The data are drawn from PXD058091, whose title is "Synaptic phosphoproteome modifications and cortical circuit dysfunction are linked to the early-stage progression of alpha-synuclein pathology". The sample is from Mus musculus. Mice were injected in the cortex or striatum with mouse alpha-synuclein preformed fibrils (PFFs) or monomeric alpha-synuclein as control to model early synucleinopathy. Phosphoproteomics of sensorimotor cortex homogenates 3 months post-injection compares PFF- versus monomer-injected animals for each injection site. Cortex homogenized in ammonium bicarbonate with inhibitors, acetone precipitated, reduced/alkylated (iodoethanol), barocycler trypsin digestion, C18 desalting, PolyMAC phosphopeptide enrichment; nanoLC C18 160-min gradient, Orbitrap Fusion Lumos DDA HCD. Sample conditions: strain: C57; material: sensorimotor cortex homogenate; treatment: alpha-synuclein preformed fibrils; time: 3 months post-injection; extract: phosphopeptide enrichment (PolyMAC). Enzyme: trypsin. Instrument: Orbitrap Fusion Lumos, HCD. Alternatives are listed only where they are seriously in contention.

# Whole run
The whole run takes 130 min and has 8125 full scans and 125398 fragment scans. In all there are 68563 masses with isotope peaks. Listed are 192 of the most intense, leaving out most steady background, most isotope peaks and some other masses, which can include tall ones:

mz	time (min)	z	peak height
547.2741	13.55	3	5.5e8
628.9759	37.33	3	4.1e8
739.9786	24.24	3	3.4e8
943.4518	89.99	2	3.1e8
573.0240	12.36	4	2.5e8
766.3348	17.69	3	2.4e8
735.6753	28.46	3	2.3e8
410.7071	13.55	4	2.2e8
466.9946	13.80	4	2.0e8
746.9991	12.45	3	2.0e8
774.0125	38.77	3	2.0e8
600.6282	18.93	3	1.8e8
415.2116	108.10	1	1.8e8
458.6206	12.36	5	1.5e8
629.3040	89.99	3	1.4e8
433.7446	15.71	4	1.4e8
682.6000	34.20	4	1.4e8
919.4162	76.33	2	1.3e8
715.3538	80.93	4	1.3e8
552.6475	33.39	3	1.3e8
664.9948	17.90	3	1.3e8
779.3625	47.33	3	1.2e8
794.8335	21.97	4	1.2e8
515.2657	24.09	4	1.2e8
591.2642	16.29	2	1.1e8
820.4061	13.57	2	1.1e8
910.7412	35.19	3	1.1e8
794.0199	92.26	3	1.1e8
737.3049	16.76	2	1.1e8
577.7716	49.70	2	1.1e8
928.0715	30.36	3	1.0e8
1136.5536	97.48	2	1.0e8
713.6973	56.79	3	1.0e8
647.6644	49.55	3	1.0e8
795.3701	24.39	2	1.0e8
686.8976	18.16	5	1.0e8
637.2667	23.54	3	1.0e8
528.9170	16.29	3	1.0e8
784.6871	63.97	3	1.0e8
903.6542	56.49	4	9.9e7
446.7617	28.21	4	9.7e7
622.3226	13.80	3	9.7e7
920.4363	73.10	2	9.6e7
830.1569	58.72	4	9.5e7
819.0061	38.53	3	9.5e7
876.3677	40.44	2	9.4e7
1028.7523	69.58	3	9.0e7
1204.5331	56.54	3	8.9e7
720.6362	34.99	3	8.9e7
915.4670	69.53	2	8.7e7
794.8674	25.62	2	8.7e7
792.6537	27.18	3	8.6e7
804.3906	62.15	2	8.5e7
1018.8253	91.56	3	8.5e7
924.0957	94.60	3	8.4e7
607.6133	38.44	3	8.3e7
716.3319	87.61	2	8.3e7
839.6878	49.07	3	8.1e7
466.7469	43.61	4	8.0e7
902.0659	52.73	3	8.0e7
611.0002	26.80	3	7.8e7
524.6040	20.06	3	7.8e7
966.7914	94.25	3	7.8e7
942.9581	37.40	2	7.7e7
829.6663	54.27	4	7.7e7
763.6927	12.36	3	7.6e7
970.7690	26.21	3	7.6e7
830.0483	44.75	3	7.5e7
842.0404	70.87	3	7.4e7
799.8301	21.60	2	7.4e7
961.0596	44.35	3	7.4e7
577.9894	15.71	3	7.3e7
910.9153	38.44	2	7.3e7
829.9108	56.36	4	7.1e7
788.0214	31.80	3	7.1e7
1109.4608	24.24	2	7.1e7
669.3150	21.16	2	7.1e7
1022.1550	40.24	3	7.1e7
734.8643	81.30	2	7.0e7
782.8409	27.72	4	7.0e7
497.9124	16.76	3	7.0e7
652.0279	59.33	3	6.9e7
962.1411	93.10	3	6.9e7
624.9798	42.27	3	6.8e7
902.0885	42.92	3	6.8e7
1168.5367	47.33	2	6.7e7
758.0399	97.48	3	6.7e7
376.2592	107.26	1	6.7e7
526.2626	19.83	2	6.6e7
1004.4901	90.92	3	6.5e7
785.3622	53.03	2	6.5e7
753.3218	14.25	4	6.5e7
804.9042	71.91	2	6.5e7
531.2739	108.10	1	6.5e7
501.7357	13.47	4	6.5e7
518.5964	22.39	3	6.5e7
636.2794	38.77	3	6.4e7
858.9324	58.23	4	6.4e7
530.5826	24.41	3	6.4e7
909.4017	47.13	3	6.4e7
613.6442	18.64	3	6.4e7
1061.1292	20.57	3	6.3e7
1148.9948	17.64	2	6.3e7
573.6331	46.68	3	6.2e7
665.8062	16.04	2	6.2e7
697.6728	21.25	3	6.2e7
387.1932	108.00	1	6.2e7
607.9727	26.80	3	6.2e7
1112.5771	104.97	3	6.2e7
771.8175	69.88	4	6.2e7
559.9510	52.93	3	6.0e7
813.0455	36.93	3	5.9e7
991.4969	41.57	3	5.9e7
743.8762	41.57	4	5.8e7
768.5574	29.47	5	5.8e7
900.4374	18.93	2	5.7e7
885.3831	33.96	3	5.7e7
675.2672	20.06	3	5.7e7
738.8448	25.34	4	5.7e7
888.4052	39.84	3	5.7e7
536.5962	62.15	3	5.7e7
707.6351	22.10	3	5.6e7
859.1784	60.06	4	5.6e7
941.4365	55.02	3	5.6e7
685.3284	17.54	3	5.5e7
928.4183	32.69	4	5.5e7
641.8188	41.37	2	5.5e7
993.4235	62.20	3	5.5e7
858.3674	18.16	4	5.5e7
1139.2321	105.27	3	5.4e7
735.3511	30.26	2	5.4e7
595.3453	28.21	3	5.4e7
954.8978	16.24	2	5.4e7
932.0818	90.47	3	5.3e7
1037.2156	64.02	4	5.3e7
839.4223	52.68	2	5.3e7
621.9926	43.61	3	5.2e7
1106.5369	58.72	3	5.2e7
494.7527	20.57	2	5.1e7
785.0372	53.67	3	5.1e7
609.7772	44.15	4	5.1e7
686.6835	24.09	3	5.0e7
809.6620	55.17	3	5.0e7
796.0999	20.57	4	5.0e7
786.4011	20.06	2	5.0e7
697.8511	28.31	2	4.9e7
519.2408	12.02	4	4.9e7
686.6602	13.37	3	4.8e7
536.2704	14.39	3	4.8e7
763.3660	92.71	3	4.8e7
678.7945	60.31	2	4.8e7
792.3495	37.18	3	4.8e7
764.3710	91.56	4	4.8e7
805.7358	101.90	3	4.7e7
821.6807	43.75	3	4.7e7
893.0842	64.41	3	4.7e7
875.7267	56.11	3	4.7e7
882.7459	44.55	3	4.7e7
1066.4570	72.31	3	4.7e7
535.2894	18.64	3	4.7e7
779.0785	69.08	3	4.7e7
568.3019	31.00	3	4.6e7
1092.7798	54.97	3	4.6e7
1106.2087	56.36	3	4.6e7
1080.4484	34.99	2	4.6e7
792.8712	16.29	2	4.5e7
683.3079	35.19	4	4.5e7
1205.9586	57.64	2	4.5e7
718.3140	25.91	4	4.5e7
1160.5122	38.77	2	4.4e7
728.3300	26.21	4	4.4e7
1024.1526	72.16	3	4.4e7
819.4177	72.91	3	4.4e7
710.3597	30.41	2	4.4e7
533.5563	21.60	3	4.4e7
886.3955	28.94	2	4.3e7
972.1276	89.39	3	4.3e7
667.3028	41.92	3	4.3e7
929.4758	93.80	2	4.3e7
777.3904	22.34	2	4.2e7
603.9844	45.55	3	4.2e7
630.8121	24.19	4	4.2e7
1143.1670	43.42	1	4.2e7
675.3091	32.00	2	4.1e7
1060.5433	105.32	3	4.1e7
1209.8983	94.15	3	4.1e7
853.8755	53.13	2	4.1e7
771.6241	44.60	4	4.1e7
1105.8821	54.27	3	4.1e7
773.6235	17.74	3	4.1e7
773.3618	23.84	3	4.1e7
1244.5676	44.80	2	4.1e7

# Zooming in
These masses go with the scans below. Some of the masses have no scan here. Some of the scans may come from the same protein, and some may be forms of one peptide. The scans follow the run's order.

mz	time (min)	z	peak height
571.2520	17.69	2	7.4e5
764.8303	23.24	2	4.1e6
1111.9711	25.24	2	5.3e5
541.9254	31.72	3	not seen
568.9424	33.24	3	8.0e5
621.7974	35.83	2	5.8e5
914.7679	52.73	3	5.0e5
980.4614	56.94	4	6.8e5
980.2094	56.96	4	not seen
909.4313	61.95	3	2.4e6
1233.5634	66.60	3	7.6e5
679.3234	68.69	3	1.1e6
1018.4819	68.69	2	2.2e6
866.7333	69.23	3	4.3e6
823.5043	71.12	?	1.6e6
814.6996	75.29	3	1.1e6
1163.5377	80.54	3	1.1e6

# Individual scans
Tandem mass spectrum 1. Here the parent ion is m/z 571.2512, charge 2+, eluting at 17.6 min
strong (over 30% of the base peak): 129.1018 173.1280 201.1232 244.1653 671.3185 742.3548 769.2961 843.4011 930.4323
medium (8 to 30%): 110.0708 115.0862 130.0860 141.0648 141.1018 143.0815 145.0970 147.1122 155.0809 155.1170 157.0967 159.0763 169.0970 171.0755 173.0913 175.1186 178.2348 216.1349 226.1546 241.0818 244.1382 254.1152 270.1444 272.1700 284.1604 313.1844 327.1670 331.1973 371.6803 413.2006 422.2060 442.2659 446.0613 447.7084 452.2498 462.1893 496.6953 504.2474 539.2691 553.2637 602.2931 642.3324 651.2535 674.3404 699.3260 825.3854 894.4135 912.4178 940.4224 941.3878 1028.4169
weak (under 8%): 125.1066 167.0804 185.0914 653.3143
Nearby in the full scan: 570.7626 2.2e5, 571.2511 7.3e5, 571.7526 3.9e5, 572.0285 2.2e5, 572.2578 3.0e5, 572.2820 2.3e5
Identified fragments: 147.1122 [y1], 244.1653 [y2], 442.2659 [y4], 602.2931 [y5], 769.2961 [y6], 941.3878 [y8], 1028.4169 [y9], 201.1232 [b2], 129.1018 [y1-H2O], 130.0860 [y1-NH3], 226.1546 [y2-H2O], 671.3185 [y6-H3PO4], 742.3548 [y7-H3PO4], 371.6803 [y7-H3PO4²⁺], 843.4011 [y8-H3PO4], 422.2060 [y8-H3PO4²⁺], 462.1893 [y8-H2O²⁺], 930.4323 [y9-H3PO4], 284.1604 [b3-H2O], 699.3260 [b7-H3PO4], 173.1280 [a2], 145.0970 [internal TA-CO], 155.0809 [internal TA-H2O], 173.0913 [internal TA]
Leading candidate: LSTAS[Phospho]C[Carbamidomethyl]PTPK
Probability: 98%
Source protein: Gephyrin (Gphn, Q8BUV3)

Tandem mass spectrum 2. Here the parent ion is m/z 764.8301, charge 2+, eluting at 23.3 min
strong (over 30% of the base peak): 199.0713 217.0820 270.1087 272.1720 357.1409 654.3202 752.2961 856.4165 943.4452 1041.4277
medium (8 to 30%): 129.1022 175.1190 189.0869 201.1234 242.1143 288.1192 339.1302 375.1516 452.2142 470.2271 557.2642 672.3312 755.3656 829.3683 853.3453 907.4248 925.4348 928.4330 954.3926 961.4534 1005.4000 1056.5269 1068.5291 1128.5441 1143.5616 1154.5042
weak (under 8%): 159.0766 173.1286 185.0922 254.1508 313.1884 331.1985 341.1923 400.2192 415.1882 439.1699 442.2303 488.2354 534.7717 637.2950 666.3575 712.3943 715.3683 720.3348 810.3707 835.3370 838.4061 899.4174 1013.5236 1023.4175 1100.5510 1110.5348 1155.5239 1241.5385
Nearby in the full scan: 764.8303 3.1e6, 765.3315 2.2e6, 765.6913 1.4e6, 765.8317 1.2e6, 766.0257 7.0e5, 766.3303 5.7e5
Identified fragments: 175.1190 [y1], 272.1720 [y2], 439.1699 [y3], 752.2961 [y6], 853.3453 [y7], 954.3926 [y8], 1041.4277 [y9], 1154.5042 [y10], 1241.5385 [y11], 217.0820 [b2], 288.1192 [b3], 375.1516 [b4], 488.2354 [b5], 961.4534 [b10], 341.1923 [y3-H3PO4], 654.3202 [y6-H3PO4], 755.3656 [y7-H3PO4], 835.3370 [y7-H2O], 1023.4175 [y9-H2O], 1056.5269 [y10-H3PO4], 1143.5616 [y11-H3PO4], 199.0713 [b2-H2O], 270.1087 [b3-H2O], 357.1409 [b4-H2O], 470.2271 [b5-H2O], 943.4452 [b10-H2O], 189.0869 [a2], 159.0766 [internal AS], 173.1286 [internal SL-CO], 185.0922 [internal PS], 201.1234 [internal SL]
Leading candidate: DTASLSTTPSES[Phospho]PR
Probability: 99%
Source protein: Gephyrin (Gphn, Q8BUV3)

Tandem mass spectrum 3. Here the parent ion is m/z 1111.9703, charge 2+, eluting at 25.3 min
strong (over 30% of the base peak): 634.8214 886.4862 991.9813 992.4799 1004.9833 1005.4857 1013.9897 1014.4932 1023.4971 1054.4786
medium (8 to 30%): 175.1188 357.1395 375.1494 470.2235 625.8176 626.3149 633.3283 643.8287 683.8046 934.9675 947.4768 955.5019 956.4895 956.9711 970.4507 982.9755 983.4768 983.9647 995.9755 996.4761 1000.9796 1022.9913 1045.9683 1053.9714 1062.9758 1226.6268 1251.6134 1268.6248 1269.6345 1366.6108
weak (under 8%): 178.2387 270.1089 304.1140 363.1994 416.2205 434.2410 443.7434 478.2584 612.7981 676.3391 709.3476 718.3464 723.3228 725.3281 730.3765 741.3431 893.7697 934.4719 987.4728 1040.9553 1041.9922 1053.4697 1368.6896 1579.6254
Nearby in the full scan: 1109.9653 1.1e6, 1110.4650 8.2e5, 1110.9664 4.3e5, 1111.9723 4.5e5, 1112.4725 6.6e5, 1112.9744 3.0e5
Identified fragments: 175.1188 [y1], 363.1994 [y3], 434.2410 [y4], 633.3283 [y6], 886.4862 [y8], 1053.4697 [y9], 1366.6108 [y12], 683.8046 [y12²⁺], 375.1494 [b4], 416.2205 [y4-H2O], 955.5019 [y9-H3PO4], 1268.6248 [y12-H3PO4], 634.8214 [y12-H3PO4²⁺], 725.3281 [y13-H3PO4²⁺], 1005.4857 [y19-H3PO4²⁺], 270.1089 [b3-H2O], 357.1395 [b4-H2O], 470.2235 [b5-H2O], 1062.9758 [prec-H3PO4²⁺], 1269.6345 [y12-H3PO4 iso1]
Leading candidate: DTASLSTT[Phospho]PSES[Phospho]PRAQATSR
Probability: 90%
Source protein: Gephyrin (Gphn, Q8BUV3)

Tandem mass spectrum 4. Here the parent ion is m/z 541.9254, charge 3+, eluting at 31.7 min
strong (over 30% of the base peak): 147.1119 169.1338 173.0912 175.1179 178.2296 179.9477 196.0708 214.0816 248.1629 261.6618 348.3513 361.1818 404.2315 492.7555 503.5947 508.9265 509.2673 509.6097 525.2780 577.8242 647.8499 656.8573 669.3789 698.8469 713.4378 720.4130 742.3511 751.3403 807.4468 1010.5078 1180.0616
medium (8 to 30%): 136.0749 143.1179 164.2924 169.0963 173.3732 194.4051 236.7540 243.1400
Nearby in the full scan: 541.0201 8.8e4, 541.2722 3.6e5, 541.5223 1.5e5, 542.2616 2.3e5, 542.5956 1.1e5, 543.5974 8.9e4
Identified fragments: 175.1179 [y1], 720.4130 [y6], 807.4468 [y7], 404.2315 [y7²⁺], 577.8242 [y10²⁺], 656.8573 [y12²⁺], 647.8499 [y12-H2O²⁺], 214.0816 [b3-H3PO4], 509.2673 [prec-H3PO4³⁺]
Leading candidate: S[Phospho]SGGTPLHSPLHTPR
Probability: 50%
Could also be: SS[Phospho]GGTPLHSPLHTPR (30%); SSGGT[Phospho]PLHSPLHTPR (10%)
The doubt is over which residue is modified.
Source protein: Serine/threonine-protein kinase BRSK1 (Brsk1, Q5RJI5)

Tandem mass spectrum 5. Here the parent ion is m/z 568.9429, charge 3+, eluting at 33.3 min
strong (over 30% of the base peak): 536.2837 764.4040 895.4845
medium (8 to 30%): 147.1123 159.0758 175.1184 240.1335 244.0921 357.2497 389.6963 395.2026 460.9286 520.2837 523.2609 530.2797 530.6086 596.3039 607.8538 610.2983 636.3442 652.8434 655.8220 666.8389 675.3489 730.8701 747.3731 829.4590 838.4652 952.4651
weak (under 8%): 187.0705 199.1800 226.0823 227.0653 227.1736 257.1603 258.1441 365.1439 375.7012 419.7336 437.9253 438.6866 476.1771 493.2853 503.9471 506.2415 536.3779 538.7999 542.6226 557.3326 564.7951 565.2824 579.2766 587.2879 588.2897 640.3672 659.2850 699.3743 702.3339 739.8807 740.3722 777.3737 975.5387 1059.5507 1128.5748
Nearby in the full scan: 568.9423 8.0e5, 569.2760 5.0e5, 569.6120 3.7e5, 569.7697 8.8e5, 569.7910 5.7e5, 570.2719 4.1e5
Identified fragments: 147.1123 [y1], 829.4590 [y7], 493.2853 [y8²⁺], 557.3326 [y9²⁺], 607.8538 [y10²⁺], 437.9253 [y11³⁺], 739.8807 [y12²⁺], 227.0653 [b2], 438.6866 [b7²⁺], 579.2766 [b10²⁺], 659.2850 [b11²⁺], 257.1603 [y2-H2O], 258.1441 [y2-NH3], 389.6963 [b7-H3PO4²⁺], 1059.5507 [b10-H3PO4], 530.2797 [b10-H3PO4²⁺], 610.2983 [b11-H3PO4²⁺], 666.8389 [b12-H3PO4²⁺], 730.8701 [b13-H3PO4²⁺], 536.2837 [prec-H3PO4³⁺]
Leading candidate: [Gln->pyro-Glu]-QDS[Phospho]PTKRPALC[Carbamidomethyl]IQK
Probability: 98%
Source protein: Small G protein signaling modulator 1 (Sgsm1, Q8BPQ7)
Probably co-isolated: DAGMQLQGYR, charge 2, m/z 569.77; its peaks: 175.1184 [y1], 187.0705 [b2], 244.0921 [b3], 395.2026 [y3], 523.2609 [y4], 636.3442 [y5], 764.4040 [y6], 952.4651 [y8]

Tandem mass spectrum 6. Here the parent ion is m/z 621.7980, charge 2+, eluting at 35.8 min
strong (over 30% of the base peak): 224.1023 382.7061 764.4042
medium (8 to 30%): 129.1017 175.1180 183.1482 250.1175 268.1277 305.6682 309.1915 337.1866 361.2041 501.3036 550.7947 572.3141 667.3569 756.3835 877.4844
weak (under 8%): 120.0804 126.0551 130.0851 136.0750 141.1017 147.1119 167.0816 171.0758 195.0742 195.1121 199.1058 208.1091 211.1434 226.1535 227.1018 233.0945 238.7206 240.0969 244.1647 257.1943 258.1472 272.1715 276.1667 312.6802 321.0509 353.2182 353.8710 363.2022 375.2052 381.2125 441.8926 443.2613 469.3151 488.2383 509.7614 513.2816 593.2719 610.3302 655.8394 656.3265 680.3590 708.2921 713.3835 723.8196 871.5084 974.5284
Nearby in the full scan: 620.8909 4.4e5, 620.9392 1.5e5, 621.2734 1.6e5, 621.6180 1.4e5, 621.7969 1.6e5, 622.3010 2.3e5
Identified fragments: 175.1180 [y1], 272.1715 [y2], 513.2816 [y5], 610.3302 [y6], 305.6682 [y6²⁺], 667.3569 [y7], 764.4042 [y8], 382.7061 [y8²⁺], 877.4844 [y9], 974.5284 [y10], 171.0758 [b2-H3PO4], 268.1277 [b3-H3PO4], 381.2125 [b4-H3PO4], 183.1482 [internal PL-CO], 195.1121 [internal PP], 211.1434 [internal PL]
Leading candidate: ST[Phospho]PLPGPPGSPR
Probability: 65%
Could also be: S[Phospho]TPLPGPPGSPR (30%)
The doubt is over which residue is modified.
Source protein: Serine/threonine-protein kinase BRSK1 (Brsk1, Q5RJI5)

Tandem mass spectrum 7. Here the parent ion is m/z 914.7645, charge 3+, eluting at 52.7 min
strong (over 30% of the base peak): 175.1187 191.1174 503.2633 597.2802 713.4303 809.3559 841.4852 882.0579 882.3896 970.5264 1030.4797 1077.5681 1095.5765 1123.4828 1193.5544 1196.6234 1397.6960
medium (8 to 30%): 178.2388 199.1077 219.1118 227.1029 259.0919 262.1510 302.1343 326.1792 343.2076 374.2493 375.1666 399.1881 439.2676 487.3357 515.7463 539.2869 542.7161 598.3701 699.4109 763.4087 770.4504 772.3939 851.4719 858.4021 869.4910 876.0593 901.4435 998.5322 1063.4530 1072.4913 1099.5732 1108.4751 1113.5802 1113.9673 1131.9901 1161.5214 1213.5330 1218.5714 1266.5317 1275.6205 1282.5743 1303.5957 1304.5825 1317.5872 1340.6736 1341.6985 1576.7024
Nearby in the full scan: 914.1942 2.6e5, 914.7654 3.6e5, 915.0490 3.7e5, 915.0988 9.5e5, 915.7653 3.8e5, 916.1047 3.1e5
Identified fragments: 175.1187 [y1], 374.2493 [y3], 487.3357 [y4], 713.4303 [y6], 1193.5544 [y10], 597.2802 [y10²⁺], 503.2633 [b4], 772.3939 [b7], 901.4435 [b8], 1030.4797 [b9], 515.7463 [b9²⁺], 1161.5214 [b10], 598.3701 [y5-H2O], 869.4910 [y8-H3PO4], 998.5322 [y9-H3PO4], 1095.5765 [y10-H3PO4], 1196.6234 [y11-H3PO4], 439.2676 [b4-CH4SO], 1317.5872 [b12-H2O], 302.1343 [internal TAE], 375.1666 [internal M[Oxidation]QV], 399.1881 [internal PTAE]
Leading candidate: KM[Oxidation]QVPTAEEMSSLTPESS[Phospho]PELAKR
Probability: 90%
Could also be: KM[Oxidation]QVPTAEEMSSLTPES[Phospho]SPELAKR (10%)
The doubt is over which residue is modified.
Source protein: Serine/threonine-protein kinase BRSK1 (Brsk1, Q5RJI5)

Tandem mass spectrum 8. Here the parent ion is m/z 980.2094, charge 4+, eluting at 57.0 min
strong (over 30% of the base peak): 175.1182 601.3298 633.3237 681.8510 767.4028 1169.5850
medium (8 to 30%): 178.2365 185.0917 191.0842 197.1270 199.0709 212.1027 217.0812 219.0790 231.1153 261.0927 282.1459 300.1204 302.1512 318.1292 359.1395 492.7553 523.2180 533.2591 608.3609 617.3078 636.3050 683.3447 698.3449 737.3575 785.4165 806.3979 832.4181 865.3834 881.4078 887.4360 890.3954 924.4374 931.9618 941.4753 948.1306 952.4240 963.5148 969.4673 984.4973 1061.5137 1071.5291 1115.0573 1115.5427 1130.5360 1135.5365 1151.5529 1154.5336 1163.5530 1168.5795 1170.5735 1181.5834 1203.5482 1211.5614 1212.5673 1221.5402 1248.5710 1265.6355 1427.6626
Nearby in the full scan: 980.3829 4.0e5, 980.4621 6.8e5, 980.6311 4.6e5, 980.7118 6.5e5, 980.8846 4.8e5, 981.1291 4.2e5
Identified fragments: 175.1182 [y1], 617.3078 [y6], 887.4360 [y10], 984.4973 [y11], 492.7553 [y11²⁺], 1071.5291 [y12], 1168.5795 [y13], 1265.6355 [y14], 633.3237 [y14²⁺], 681.8510 [y15²⁺], 737.3575 [b8], 1248.5710 [b39³⁺], 1151.5529 [y13-NH3], 212.1027 [internal PGG], 282.1459 [internal PPS], 1169.5850 [y13 iso1]
Leading candidate: SSGGTPLHS[Phospho]PLHTPRAS[Phospho]PTGTPGTTPPPSPGGGVGGAAWR
Probability: 15%
Could also be: SSGGTPLHS[Phospho]PLHT[Phospho]PRASPTGTPGTTPPPSPGGGVGGAAWR (5%); SSGGTPLHSPLHT[Phospho]PRAS[Phospho]PTGTPGTTPPPSPGGGVGGAAWR (5%); other (75%)
The doubt is over which residue is modified.
Source protein: Serine/threonine-protein kinase BRSK1 (Brsk1, Q5RJI5), if the peptide is right

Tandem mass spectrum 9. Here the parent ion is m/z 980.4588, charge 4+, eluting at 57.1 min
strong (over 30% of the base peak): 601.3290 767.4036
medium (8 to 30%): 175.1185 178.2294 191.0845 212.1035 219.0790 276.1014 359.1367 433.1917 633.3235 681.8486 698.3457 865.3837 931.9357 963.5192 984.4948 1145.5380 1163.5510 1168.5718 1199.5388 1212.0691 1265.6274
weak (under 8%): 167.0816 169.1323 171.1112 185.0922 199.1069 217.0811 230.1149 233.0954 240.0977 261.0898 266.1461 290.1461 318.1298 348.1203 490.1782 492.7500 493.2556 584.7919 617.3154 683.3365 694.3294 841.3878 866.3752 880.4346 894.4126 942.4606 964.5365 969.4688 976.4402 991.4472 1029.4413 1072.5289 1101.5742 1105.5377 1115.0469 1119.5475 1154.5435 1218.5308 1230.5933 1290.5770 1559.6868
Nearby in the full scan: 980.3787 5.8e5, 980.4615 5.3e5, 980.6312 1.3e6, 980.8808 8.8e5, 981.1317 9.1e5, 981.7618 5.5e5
Identified fragments: no assignments
Leading candidate: unknown

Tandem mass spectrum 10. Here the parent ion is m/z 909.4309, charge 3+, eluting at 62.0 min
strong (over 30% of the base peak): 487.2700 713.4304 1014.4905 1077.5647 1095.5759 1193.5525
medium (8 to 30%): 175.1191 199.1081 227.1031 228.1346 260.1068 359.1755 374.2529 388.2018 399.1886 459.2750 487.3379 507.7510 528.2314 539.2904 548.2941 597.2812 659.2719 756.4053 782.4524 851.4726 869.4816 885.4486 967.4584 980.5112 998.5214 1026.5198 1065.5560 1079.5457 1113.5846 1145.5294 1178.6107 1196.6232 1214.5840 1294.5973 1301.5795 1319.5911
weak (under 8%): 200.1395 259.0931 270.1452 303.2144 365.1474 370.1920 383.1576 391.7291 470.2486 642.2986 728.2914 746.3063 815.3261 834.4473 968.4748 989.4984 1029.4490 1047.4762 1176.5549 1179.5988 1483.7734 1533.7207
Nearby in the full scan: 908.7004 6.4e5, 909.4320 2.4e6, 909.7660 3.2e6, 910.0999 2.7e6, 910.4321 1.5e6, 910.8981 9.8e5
Relative to scan 7, this peptide measures about 16.00 Da lighter. The peaks in common include scan 7's y1, y3, y4, y6, y10 and y10²⁺. Moved by the same mass, divided by the ion's charge: scan 7's b4 to 487.2700, b7 to 756.4053, b8 to 885.4486, b9 to 1014.4905, b9²⁺ to 507.7510.
Identified fragments: 175.1191 [y1], 303.2144 [y2], 374.2529 [y3], 487.3379 [y4], 713.4304 [y6], 967.4584 [y8], 1193.5525 [y10], 597.2812 [y10²⁺], 1294.5973 [y11], 388.2018 [b3], 487.2700 [b4], 756.4053 [b7], 885.4486 [b8], 1014.4905 [b9], 507.7510 [b9²⁺], 1145.5294 [b10], 1319.5911 [b12], 1533.7207 [b14], 782.4524 [y7-H3PO4], 391.7291 [y7-H3PO4²⁺], 869.4816 [y8-H3PO4], 998.5214 [y9-H3PO4], 1095.5759 [y10-H3PO4], 548.2941 [y10-H3PO4²⁺], 1196.6232 [y11-H3PO4], 1483.7734 [y14-H3PO4], 370.1920 [b3-H2O], 470.2486 [b4-NH3], 1301.5795 [b12-H2O], 459.2750 [a4], 199.1081 [internal PT], 200.1395 [internal AK], 227.1031 [internal PE], 228.1346 [internal QV], 259.0931 [internal EE], 260.1068 [internal MQ], 270.1452 [internal PTA], 359.1755 [internal MQV], 399.1886 [internal PTAE], 528.2314 [internal PTAEE], 659.2719 [internal PTAEEM]
Leading candidate: KMQVPTAEEMSSLTPESS[Phospho]PELAKR
Probability: 99%
Source protein: Serine/threonine-protein kinase BRSK1 (Brsk1, Q5RJI5)

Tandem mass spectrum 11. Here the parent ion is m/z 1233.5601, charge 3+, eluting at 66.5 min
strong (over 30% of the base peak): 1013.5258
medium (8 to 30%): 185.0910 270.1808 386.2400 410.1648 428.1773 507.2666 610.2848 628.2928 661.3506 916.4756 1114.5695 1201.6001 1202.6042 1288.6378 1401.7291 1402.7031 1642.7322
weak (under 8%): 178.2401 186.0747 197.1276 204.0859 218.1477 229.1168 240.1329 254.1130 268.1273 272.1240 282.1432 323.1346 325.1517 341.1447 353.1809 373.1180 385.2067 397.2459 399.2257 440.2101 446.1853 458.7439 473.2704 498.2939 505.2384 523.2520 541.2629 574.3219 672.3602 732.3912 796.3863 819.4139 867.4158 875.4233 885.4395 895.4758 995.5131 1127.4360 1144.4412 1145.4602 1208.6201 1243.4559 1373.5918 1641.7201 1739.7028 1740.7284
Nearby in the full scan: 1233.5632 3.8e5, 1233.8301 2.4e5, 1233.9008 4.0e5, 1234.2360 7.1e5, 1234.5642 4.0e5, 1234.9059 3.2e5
Identified fragments: 218.1477 [y2], 386.2400 [y4], 473.2704 [y5], 574.3219 [y6], 661.3506 [y7], 732.3912 [y8], 819.4139 [y9], 916.4756 [y10], 458.7439 [y10²⁺], 1013.5258 [y11], 507.2666 [y11²⁺], 1114.5695 [y12], 1201.6001 [y13], 1288.6378 [y14], 1401.7291 [y15], 270.1808 [b3], 498.2939 [b5], 1739.7028 [b18], 995.5131 [y11-H2O], 1641.7201 [b18-H3PO4], 185.0910 [internal PS], 229.1168 [internal VE], 240.1329 [internal AAP], 254.1130 [internal PSS-H2O], 272.1240 [internal PSS], 282.1432 [internal PPS], 353.1809 [internal PPSA], 399.2257 [internal GIVE], 446.1853 [internal PSSSS], 541.2629 [internal PPSAST], 1202.6042 [y13 iso1], 1642.7322 [b18-H3PO4 iso1]
Leading candidate: VGIVEPSSATS[Phospho]GDSDDAAPSSSSILSSTPPSASTSPAAK
Probability: 20%
Could also be: VGIVEPSS[Phospho]ATSGDSDDAAPSSSSILSSTPPSASTSPAAK (15%); VGIVEPSSATSGDS[Phospho]DDAAPSSSSILSSTPPSASTSPAAK (15%); VGIVEPS[Phospho]SATSGDSDDAAPSSSSILSSTPPSASTSPAAK (15%); other (35%)
The doubt is over which residue is modified.
Source protein: Phosphofurin acidic cluster sorting protein 2 (Pacs2, Q3V3Q7), if the peptide is right

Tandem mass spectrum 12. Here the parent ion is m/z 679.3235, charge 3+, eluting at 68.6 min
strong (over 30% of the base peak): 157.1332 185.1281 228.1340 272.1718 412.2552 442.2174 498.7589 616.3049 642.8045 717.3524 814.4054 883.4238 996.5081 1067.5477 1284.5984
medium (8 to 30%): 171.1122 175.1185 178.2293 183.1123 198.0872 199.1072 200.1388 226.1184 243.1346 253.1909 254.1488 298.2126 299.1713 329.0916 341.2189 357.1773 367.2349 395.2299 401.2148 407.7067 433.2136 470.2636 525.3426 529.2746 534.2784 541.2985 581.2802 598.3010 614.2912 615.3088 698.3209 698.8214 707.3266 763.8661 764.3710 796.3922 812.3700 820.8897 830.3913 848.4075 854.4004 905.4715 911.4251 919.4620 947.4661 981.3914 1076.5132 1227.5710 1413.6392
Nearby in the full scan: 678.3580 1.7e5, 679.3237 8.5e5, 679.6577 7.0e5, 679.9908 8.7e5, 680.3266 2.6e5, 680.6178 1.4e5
Identified fragments: 175.1185 [y1], 272.1718 [y2], 401.2148 [y3], 529.2746 [y4], 616.3049 [y5], 717.3524 [y6], 814.4054 [y7], 407.7067 [y7²⁺], 185.1281 [b2], 298.2126 [b3], 412.2552 [b4], 525.3426 [b5], 796.3922 [y7-H2O], 883.4238 [y8-H3PO4], 442.2174 [y8-H3PO4²⁺], 996.5081 [y9-H3PO4], 498.7589 [y9-H3PO4²⁺], 1067.5477 [y10-H3PO4], 534.2784 [y10-H3PO4²⁺], 1227.5710 [y11-H3PO4], 614.2912 [y11-H3PO4²⁺], 1284.5984 [y12-H3PO4], 642.8045 [y12-H3PO4²⁺], 1413.6392 [y13-H3PO4], 707.3266 [y13-H3PO4²⁺], 763.8661 [y14-H3PO4²⁺], 820.8897 [y15-H3PO4²⁺], 395.2299 [b4-NH3], 854.4004 [b8-NH3], 157.1332 [a2], 171.1122 [internal PT-CO], 199.1072 [internal PT], 200.1388 [internal LN-CO], 228.1340 [internal LN], 243.1346 [internal LE], 299.1713 [internal ALN], 341.2189 [internal LNL], 357.1773 [internal NLE], 470.2636 [internal LNLE], 764.3710 [y14-H3PO4²⁺ iso1]
Leading candidate: IALNLEGC[Carbamidomethyl]ALS[Phospho]PTSQEPR
Probability: 99%
Source protein: Opioid growth factor receptor (Ogfr, Q99PG2)

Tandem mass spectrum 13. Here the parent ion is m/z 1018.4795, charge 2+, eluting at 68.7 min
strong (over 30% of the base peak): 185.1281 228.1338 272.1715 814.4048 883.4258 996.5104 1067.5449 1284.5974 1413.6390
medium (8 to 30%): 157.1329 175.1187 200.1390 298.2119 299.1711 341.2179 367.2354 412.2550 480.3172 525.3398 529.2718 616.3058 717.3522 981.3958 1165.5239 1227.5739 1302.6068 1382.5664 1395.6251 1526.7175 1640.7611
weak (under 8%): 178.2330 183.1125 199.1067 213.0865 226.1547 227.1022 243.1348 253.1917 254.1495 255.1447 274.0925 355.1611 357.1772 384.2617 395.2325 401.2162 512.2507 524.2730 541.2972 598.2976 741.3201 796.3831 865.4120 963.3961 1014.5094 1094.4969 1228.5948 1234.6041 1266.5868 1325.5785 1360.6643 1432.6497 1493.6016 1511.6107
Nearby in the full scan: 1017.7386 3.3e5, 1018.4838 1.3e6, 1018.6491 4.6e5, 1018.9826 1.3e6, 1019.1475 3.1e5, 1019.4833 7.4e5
Same neutral mass as scan 12, in a different charge state and at about the same time. Shared peaks include that scan's b5, y1, y2, y3, y4, y5, y6 and y7.
Identified fragments: 175.1187 [y1], 272.1715 [y2], 401.2162 [y3], 529.2718 [y4], 616.3058 [y5], 717.3522 [y6], 814.4048 [y7], 981.3958 [y8], 1094.4969 [y9], 1165.5239 [y10], 1382.5664 [y12], 1511.6107 [y13], 185.1281 [b2], 298.2119 [b3], 412.2550 [b4], 525.3398 [b5], 255.1447 [y2-NH3], 512.2507 [y4-NH3], 598.2976 [y5-H2O], 883.4258 [y8-H3PO4], 963.3961 [y8-H2O], 996.5104 [y9-H3PO4], 1067.5449 [y10-H3PO4], 1227.5739 [y11-H3PO4], 1284.5974 [y12-H3PO4], 1413.6390 [y13-H3PO4], 1493.6016 [y13-H2O], 1526.7175 [y14-H3PO4], 1640.7611 [y15-H3PO4], 395.2325 [b4-NH3], 157.1329 [a2], 384.2617 [a4], 199.1067 [internal PT], 200.1390 [internal LN-CO], 227.1022 [internal EP], 228.1338 [internal LN], 243.1348 [internal LE], 299.1711 [internal ALN], 341.2179 [internal LNL], 355.1611 [internal QEP], 357.1772 [internal NLE]
Leading candidate: IALNLEGC[Carbamidomethyl]ALS[Phospho]PTSQEPR
Probability: 99%
Source protein: Opioid growth factor receptor (Ogfr, Q99PG2)

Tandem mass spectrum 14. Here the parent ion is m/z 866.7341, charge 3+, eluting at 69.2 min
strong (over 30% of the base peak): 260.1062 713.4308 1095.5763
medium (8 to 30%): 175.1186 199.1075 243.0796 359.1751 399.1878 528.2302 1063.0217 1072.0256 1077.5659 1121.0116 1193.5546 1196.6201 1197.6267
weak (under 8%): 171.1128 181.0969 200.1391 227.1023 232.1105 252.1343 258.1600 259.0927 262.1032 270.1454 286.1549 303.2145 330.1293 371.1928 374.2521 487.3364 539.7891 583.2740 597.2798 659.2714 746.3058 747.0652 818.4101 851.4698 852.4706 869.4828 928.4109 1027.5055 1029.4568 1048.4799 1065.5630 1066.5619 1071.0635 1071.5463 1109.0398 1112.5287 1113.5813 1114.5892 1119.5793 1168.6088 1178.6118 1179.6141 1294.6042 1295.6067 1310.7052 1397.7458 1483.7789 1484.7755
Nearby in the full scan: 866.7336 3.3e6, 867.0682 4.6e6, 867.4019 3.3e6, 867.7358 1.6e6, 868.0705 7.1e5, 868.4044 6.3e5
Against scan 10, this peptide measures about 128.09 Da lighter. Shared peaks include scan 10's y1, y2, y3, y4, y6, y10, y10²⁺ and y11. Shifted by that mass: that scan's b3 to 260.1062 (b2 here), b4 to 359.1751 (b3 here).
Identified fragments: 175.1186 [y1], 303.2145 [y2], 374.2521 [y3], 487.3364 [y4], 713.4308 [y6], 1193.5546 [y10], 597.2798 [y10²⁺], 1294.6042 [y11], 260.1062 [b2], 359.1751 [b3], 869.4828 [y8-H3PO4], 1095.5763 [y10-H3PO4], 1196.6201 [y11-H3PO4], 1483.7789 [y14-H3PO4], 243.0796 [b2-NH3], 232.1105 [a2], 171.1128 [internal PT-CO], 181.0969 [internal PT-H2O], 199.1075 [internal PT], 200.1391 [internal AK], 227.1023 [internal PE], 252.1343 [internal PTA-H2O], 259.0927 [internal EE], 270.1454 [internal PTA], 330.1293 [internal AEE], 399.1878 [internal PTAE], 528.2302 [internal PTAEE], 659.2714 [internal PTAEEM], 1197.6267 [y11-H3PO4 iso1], 1295.6067 [y11 iso1], 1484.7755 [y14-H3PO4 iso1]
Leading candidate: MQVPTAEEMSSLTPESS[Phospho]PELAKR
Probability: 85%
Could also be: MQVPTAEEMSSLTPES[Phospho]SPELAKR (15%)
The doubt is over which residue is modified.
Source protein: Serine/threonine-protein kinase BRSK1 (Brsk1, Q5RJI5)

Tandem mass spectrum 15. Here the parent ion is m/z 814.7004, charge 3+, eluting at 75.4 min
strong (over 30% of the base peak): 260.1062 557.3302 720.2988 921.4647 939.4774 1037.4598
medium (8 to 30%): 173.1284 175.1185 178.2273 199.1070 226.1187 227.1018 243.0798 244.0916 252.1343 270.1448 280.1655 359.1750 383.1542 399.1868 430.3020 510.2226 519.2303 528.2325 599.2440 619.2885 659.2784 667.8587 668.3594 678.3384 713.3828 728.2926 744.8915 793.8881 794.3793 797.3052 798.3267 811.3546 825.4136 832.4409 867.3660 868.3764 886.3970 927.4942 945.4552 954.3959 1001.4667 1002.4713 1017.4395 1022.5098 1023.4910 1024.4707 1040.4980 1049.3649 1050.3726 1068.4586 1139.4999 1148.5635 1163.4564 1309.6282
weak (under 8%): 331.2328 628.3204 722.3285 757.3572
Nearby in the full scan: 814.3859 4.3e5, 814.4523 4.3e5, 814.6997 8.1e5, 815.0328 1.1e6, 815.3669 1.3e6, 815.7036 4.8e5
Compared with scan 14, the neutral mass is about 156.10 Da lighter. Recurring here: that scan's b2 and b3. Moved by the same mass, divided by the ion's charge: that scan's y4 to 331.2328 (y3 here), y6 to 557.3302 (y5 here), y10 to 1037.4598 (y9 here), y10²⁺ to 519.2303 (y9²⁺ here).
Identified fragments: 331.2328 [y3], 557.3302 [y5], 811.3546 [y7], 1037.4598 [y9], 519.2303 [y9²⁺], 260.1062 [b2], 359.1750 [b3], 628.3204 [b6], 757.3572 [b7], 886.3970 [b8], 1017.4395 [b9], 713.3828 [y7-H3PO4], 939.4774 [y9-H3PO4], 510.2226 [y9-H2O²⁺], 794.3793 [y15-H3PO4²⁺], 243.0798 [b2-NH3], 868.3764 [b8-H2O], 199.1070 [internal PT], 227.1018 [internal PE], 252.1343 [internal PTA-H2O], 270.1448 [internal PTA], 399.1868 [internal PTAE], 528.2325 [internal PTAEE]
Leading candidate: MQVPTAEEMSSLTPESS[Phospho]PELAK
Probability: 65%
Could also be: MQVPTAEEMSSLTPES[Phospho]SPELAK (25%)
The doubt is over which residue is modified.
Source protein: Serine/threonine-protein kinase BRSK1 (Brsk1, Q5RJI5)

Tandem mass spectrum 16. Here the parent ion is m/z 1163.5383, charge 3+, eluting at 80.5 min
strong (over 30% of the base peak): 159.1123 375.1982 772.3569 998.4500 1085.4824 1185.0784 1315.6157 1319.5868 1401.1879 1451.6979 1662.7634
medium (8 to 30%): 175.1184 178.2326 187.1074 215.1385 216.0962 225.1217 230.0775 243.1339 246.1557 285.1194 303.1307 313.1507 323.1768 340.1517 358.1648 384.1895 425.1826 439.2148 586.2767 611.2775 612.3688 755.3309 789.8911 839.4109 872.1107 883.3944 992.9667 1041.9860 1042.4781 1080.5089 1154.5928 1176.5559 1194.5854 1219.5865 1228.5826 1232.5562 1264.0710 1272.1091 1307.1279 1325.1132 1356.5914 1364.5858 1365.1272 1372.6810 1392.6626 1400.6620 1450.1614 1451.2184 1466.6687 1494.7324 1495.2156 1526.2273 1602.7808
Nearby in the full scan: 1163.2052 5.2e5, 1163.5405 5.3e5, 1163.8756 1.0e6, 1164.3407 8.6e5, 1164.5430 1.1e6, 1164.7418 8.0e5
Identified fragments: 175.1184 [y1], 246.1557 [y2], 375.1982 [y3], 772.3569 [y8], 998.4500 [y10], 1085.4824 [y11], 1232.5562 [y12], 1319.5868 [y13], 1466.6687 [y14], 1662.7634 [y16], 187.1074 [b2], 755.3309 [y8-NH3], 883.3944 [y9-H2O], 992.9667 [y19-H3PO4²⁺], 1185.0784 [y23-H3PO4²⁺], 1228.5826 [y24-H3PO4²⁺], 1272.1091 [y25-H3PO4²⁺], 1315.6157 [y26-H3PO4²⁺], 1400.6620 [y28-H3PO4²⁺], 1451.2184 [y29-H3PO4²⁺], 1494.7324 [y30-H3PO4²⁺], 313.1507 [b4-H2O], 384.1895 [b5-H2O], 159.1123 [a2], 216.0962 [internal SGA], 303.1307 [internal SGAS]
Leading candidate: SVSGASTGLSSSPLSSPRS[Phospho]PVFSFSPEPGAGDEAR via the M+1 peak
Probability: 80%
Could also be: SVSGASTGLSSSPLSS[Phospho]PRSPVFSFSPEPGAGDEAR via the M+1 peak (10%); SVSGASTGLSSSPLS[Phospho]SPRSPVFSFSPEPGAGDEAR via the M+1 peak (5%)
The doubt is over which residue is modified.
Source protein: Serine/threonine-protein kinase BRSK1 (Brsk1, Q5RJI5)

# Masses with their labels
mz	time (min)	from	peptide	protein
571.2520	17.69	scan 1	LSTAS[Phospho]C[Carbamidomethyl]PTPK	Gphn
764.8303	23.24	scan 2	DTASLSTTPSES[Phospho]PR	Gphn
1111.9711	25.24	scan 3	DTASLSTT[Phospho]PSES[Phospho]PRAQATSR	Gphn
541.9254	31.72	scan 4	S[Phospho]SGGTPLHSPLHTPR (site uncertain)	Brsk1
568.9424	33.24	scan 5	[Gln->pyro-Glu]-QDS[Phospho]PTKRPALC[Carbamidomethyl]IQK	Sgsm1
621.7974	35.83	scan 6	ST[Phospho]PLPGPPGSPR (site uncertain)	Brsk1
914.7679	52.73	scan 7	KM[Oxidation]QVPTAEEMSSLTPESS[Phospho]PELAKR (site uncertain)	Brsk1
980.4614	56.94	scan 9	unknown	-
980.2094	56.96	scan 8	SSGGTPLHS[Phospho]PLHTPRAS[Phospho]PTGTPGTTPPPSPGGGVGGAAWR (only a guess)	Brsk1, if the peptide is right
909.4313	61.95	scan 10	KMQVPTAEEMSSLTPESS[Phospho]PELAKR	Brsk1
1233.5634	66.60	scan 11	VGIVEPSSATS[Phospho]GDSDDAAPSSSSILSSTPPSASTSPAAK (only a guess)	Pacs2, if the peptide is right
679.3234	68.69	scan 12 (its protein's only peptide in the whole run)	IALNLEGC[Carbamidomethyl]ALS[Phospho]PTSQEPR	Ogfr (rests on one peptide)
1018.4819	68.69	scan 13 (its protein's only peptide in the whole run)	IALNLEGC[Carbamidomethyl]ALS[Phospho]PTSQEPR	Ogfr (rests on one peptide)
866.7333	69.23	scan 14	MQVPTAEEMSSLTPESS[Phospho]PELAKR (site uncertain)	Brsk1
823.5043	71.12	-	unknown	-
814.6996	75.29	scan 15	MQVPTAEEMSSLTPESS[Phospho]PELAK (site uncertain)	Brsk1
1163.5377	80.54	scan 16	SVSGASTGLSSSPLSSPRS[Phospho]PVFSFSPEPGAGDEAR via the M+1 peak (site uncertain)	Brsk1

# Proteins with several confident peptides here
- Scans 1, 2 and 3: 3 peptides of Gephyrin (Gphn, Q8BUV3). These scans cover residues 259-288 of its 769 residues.
- Scans 4, 6, 7, 10, 14, 15 and 16: 6 peptides of Serine/threonine-protein kinase BRSK1 (Brsk1, Q5RJI5). These scans cover residues 432-466, 499-525 and 570-593 of its 778 residues. Scan 8 may belong here too.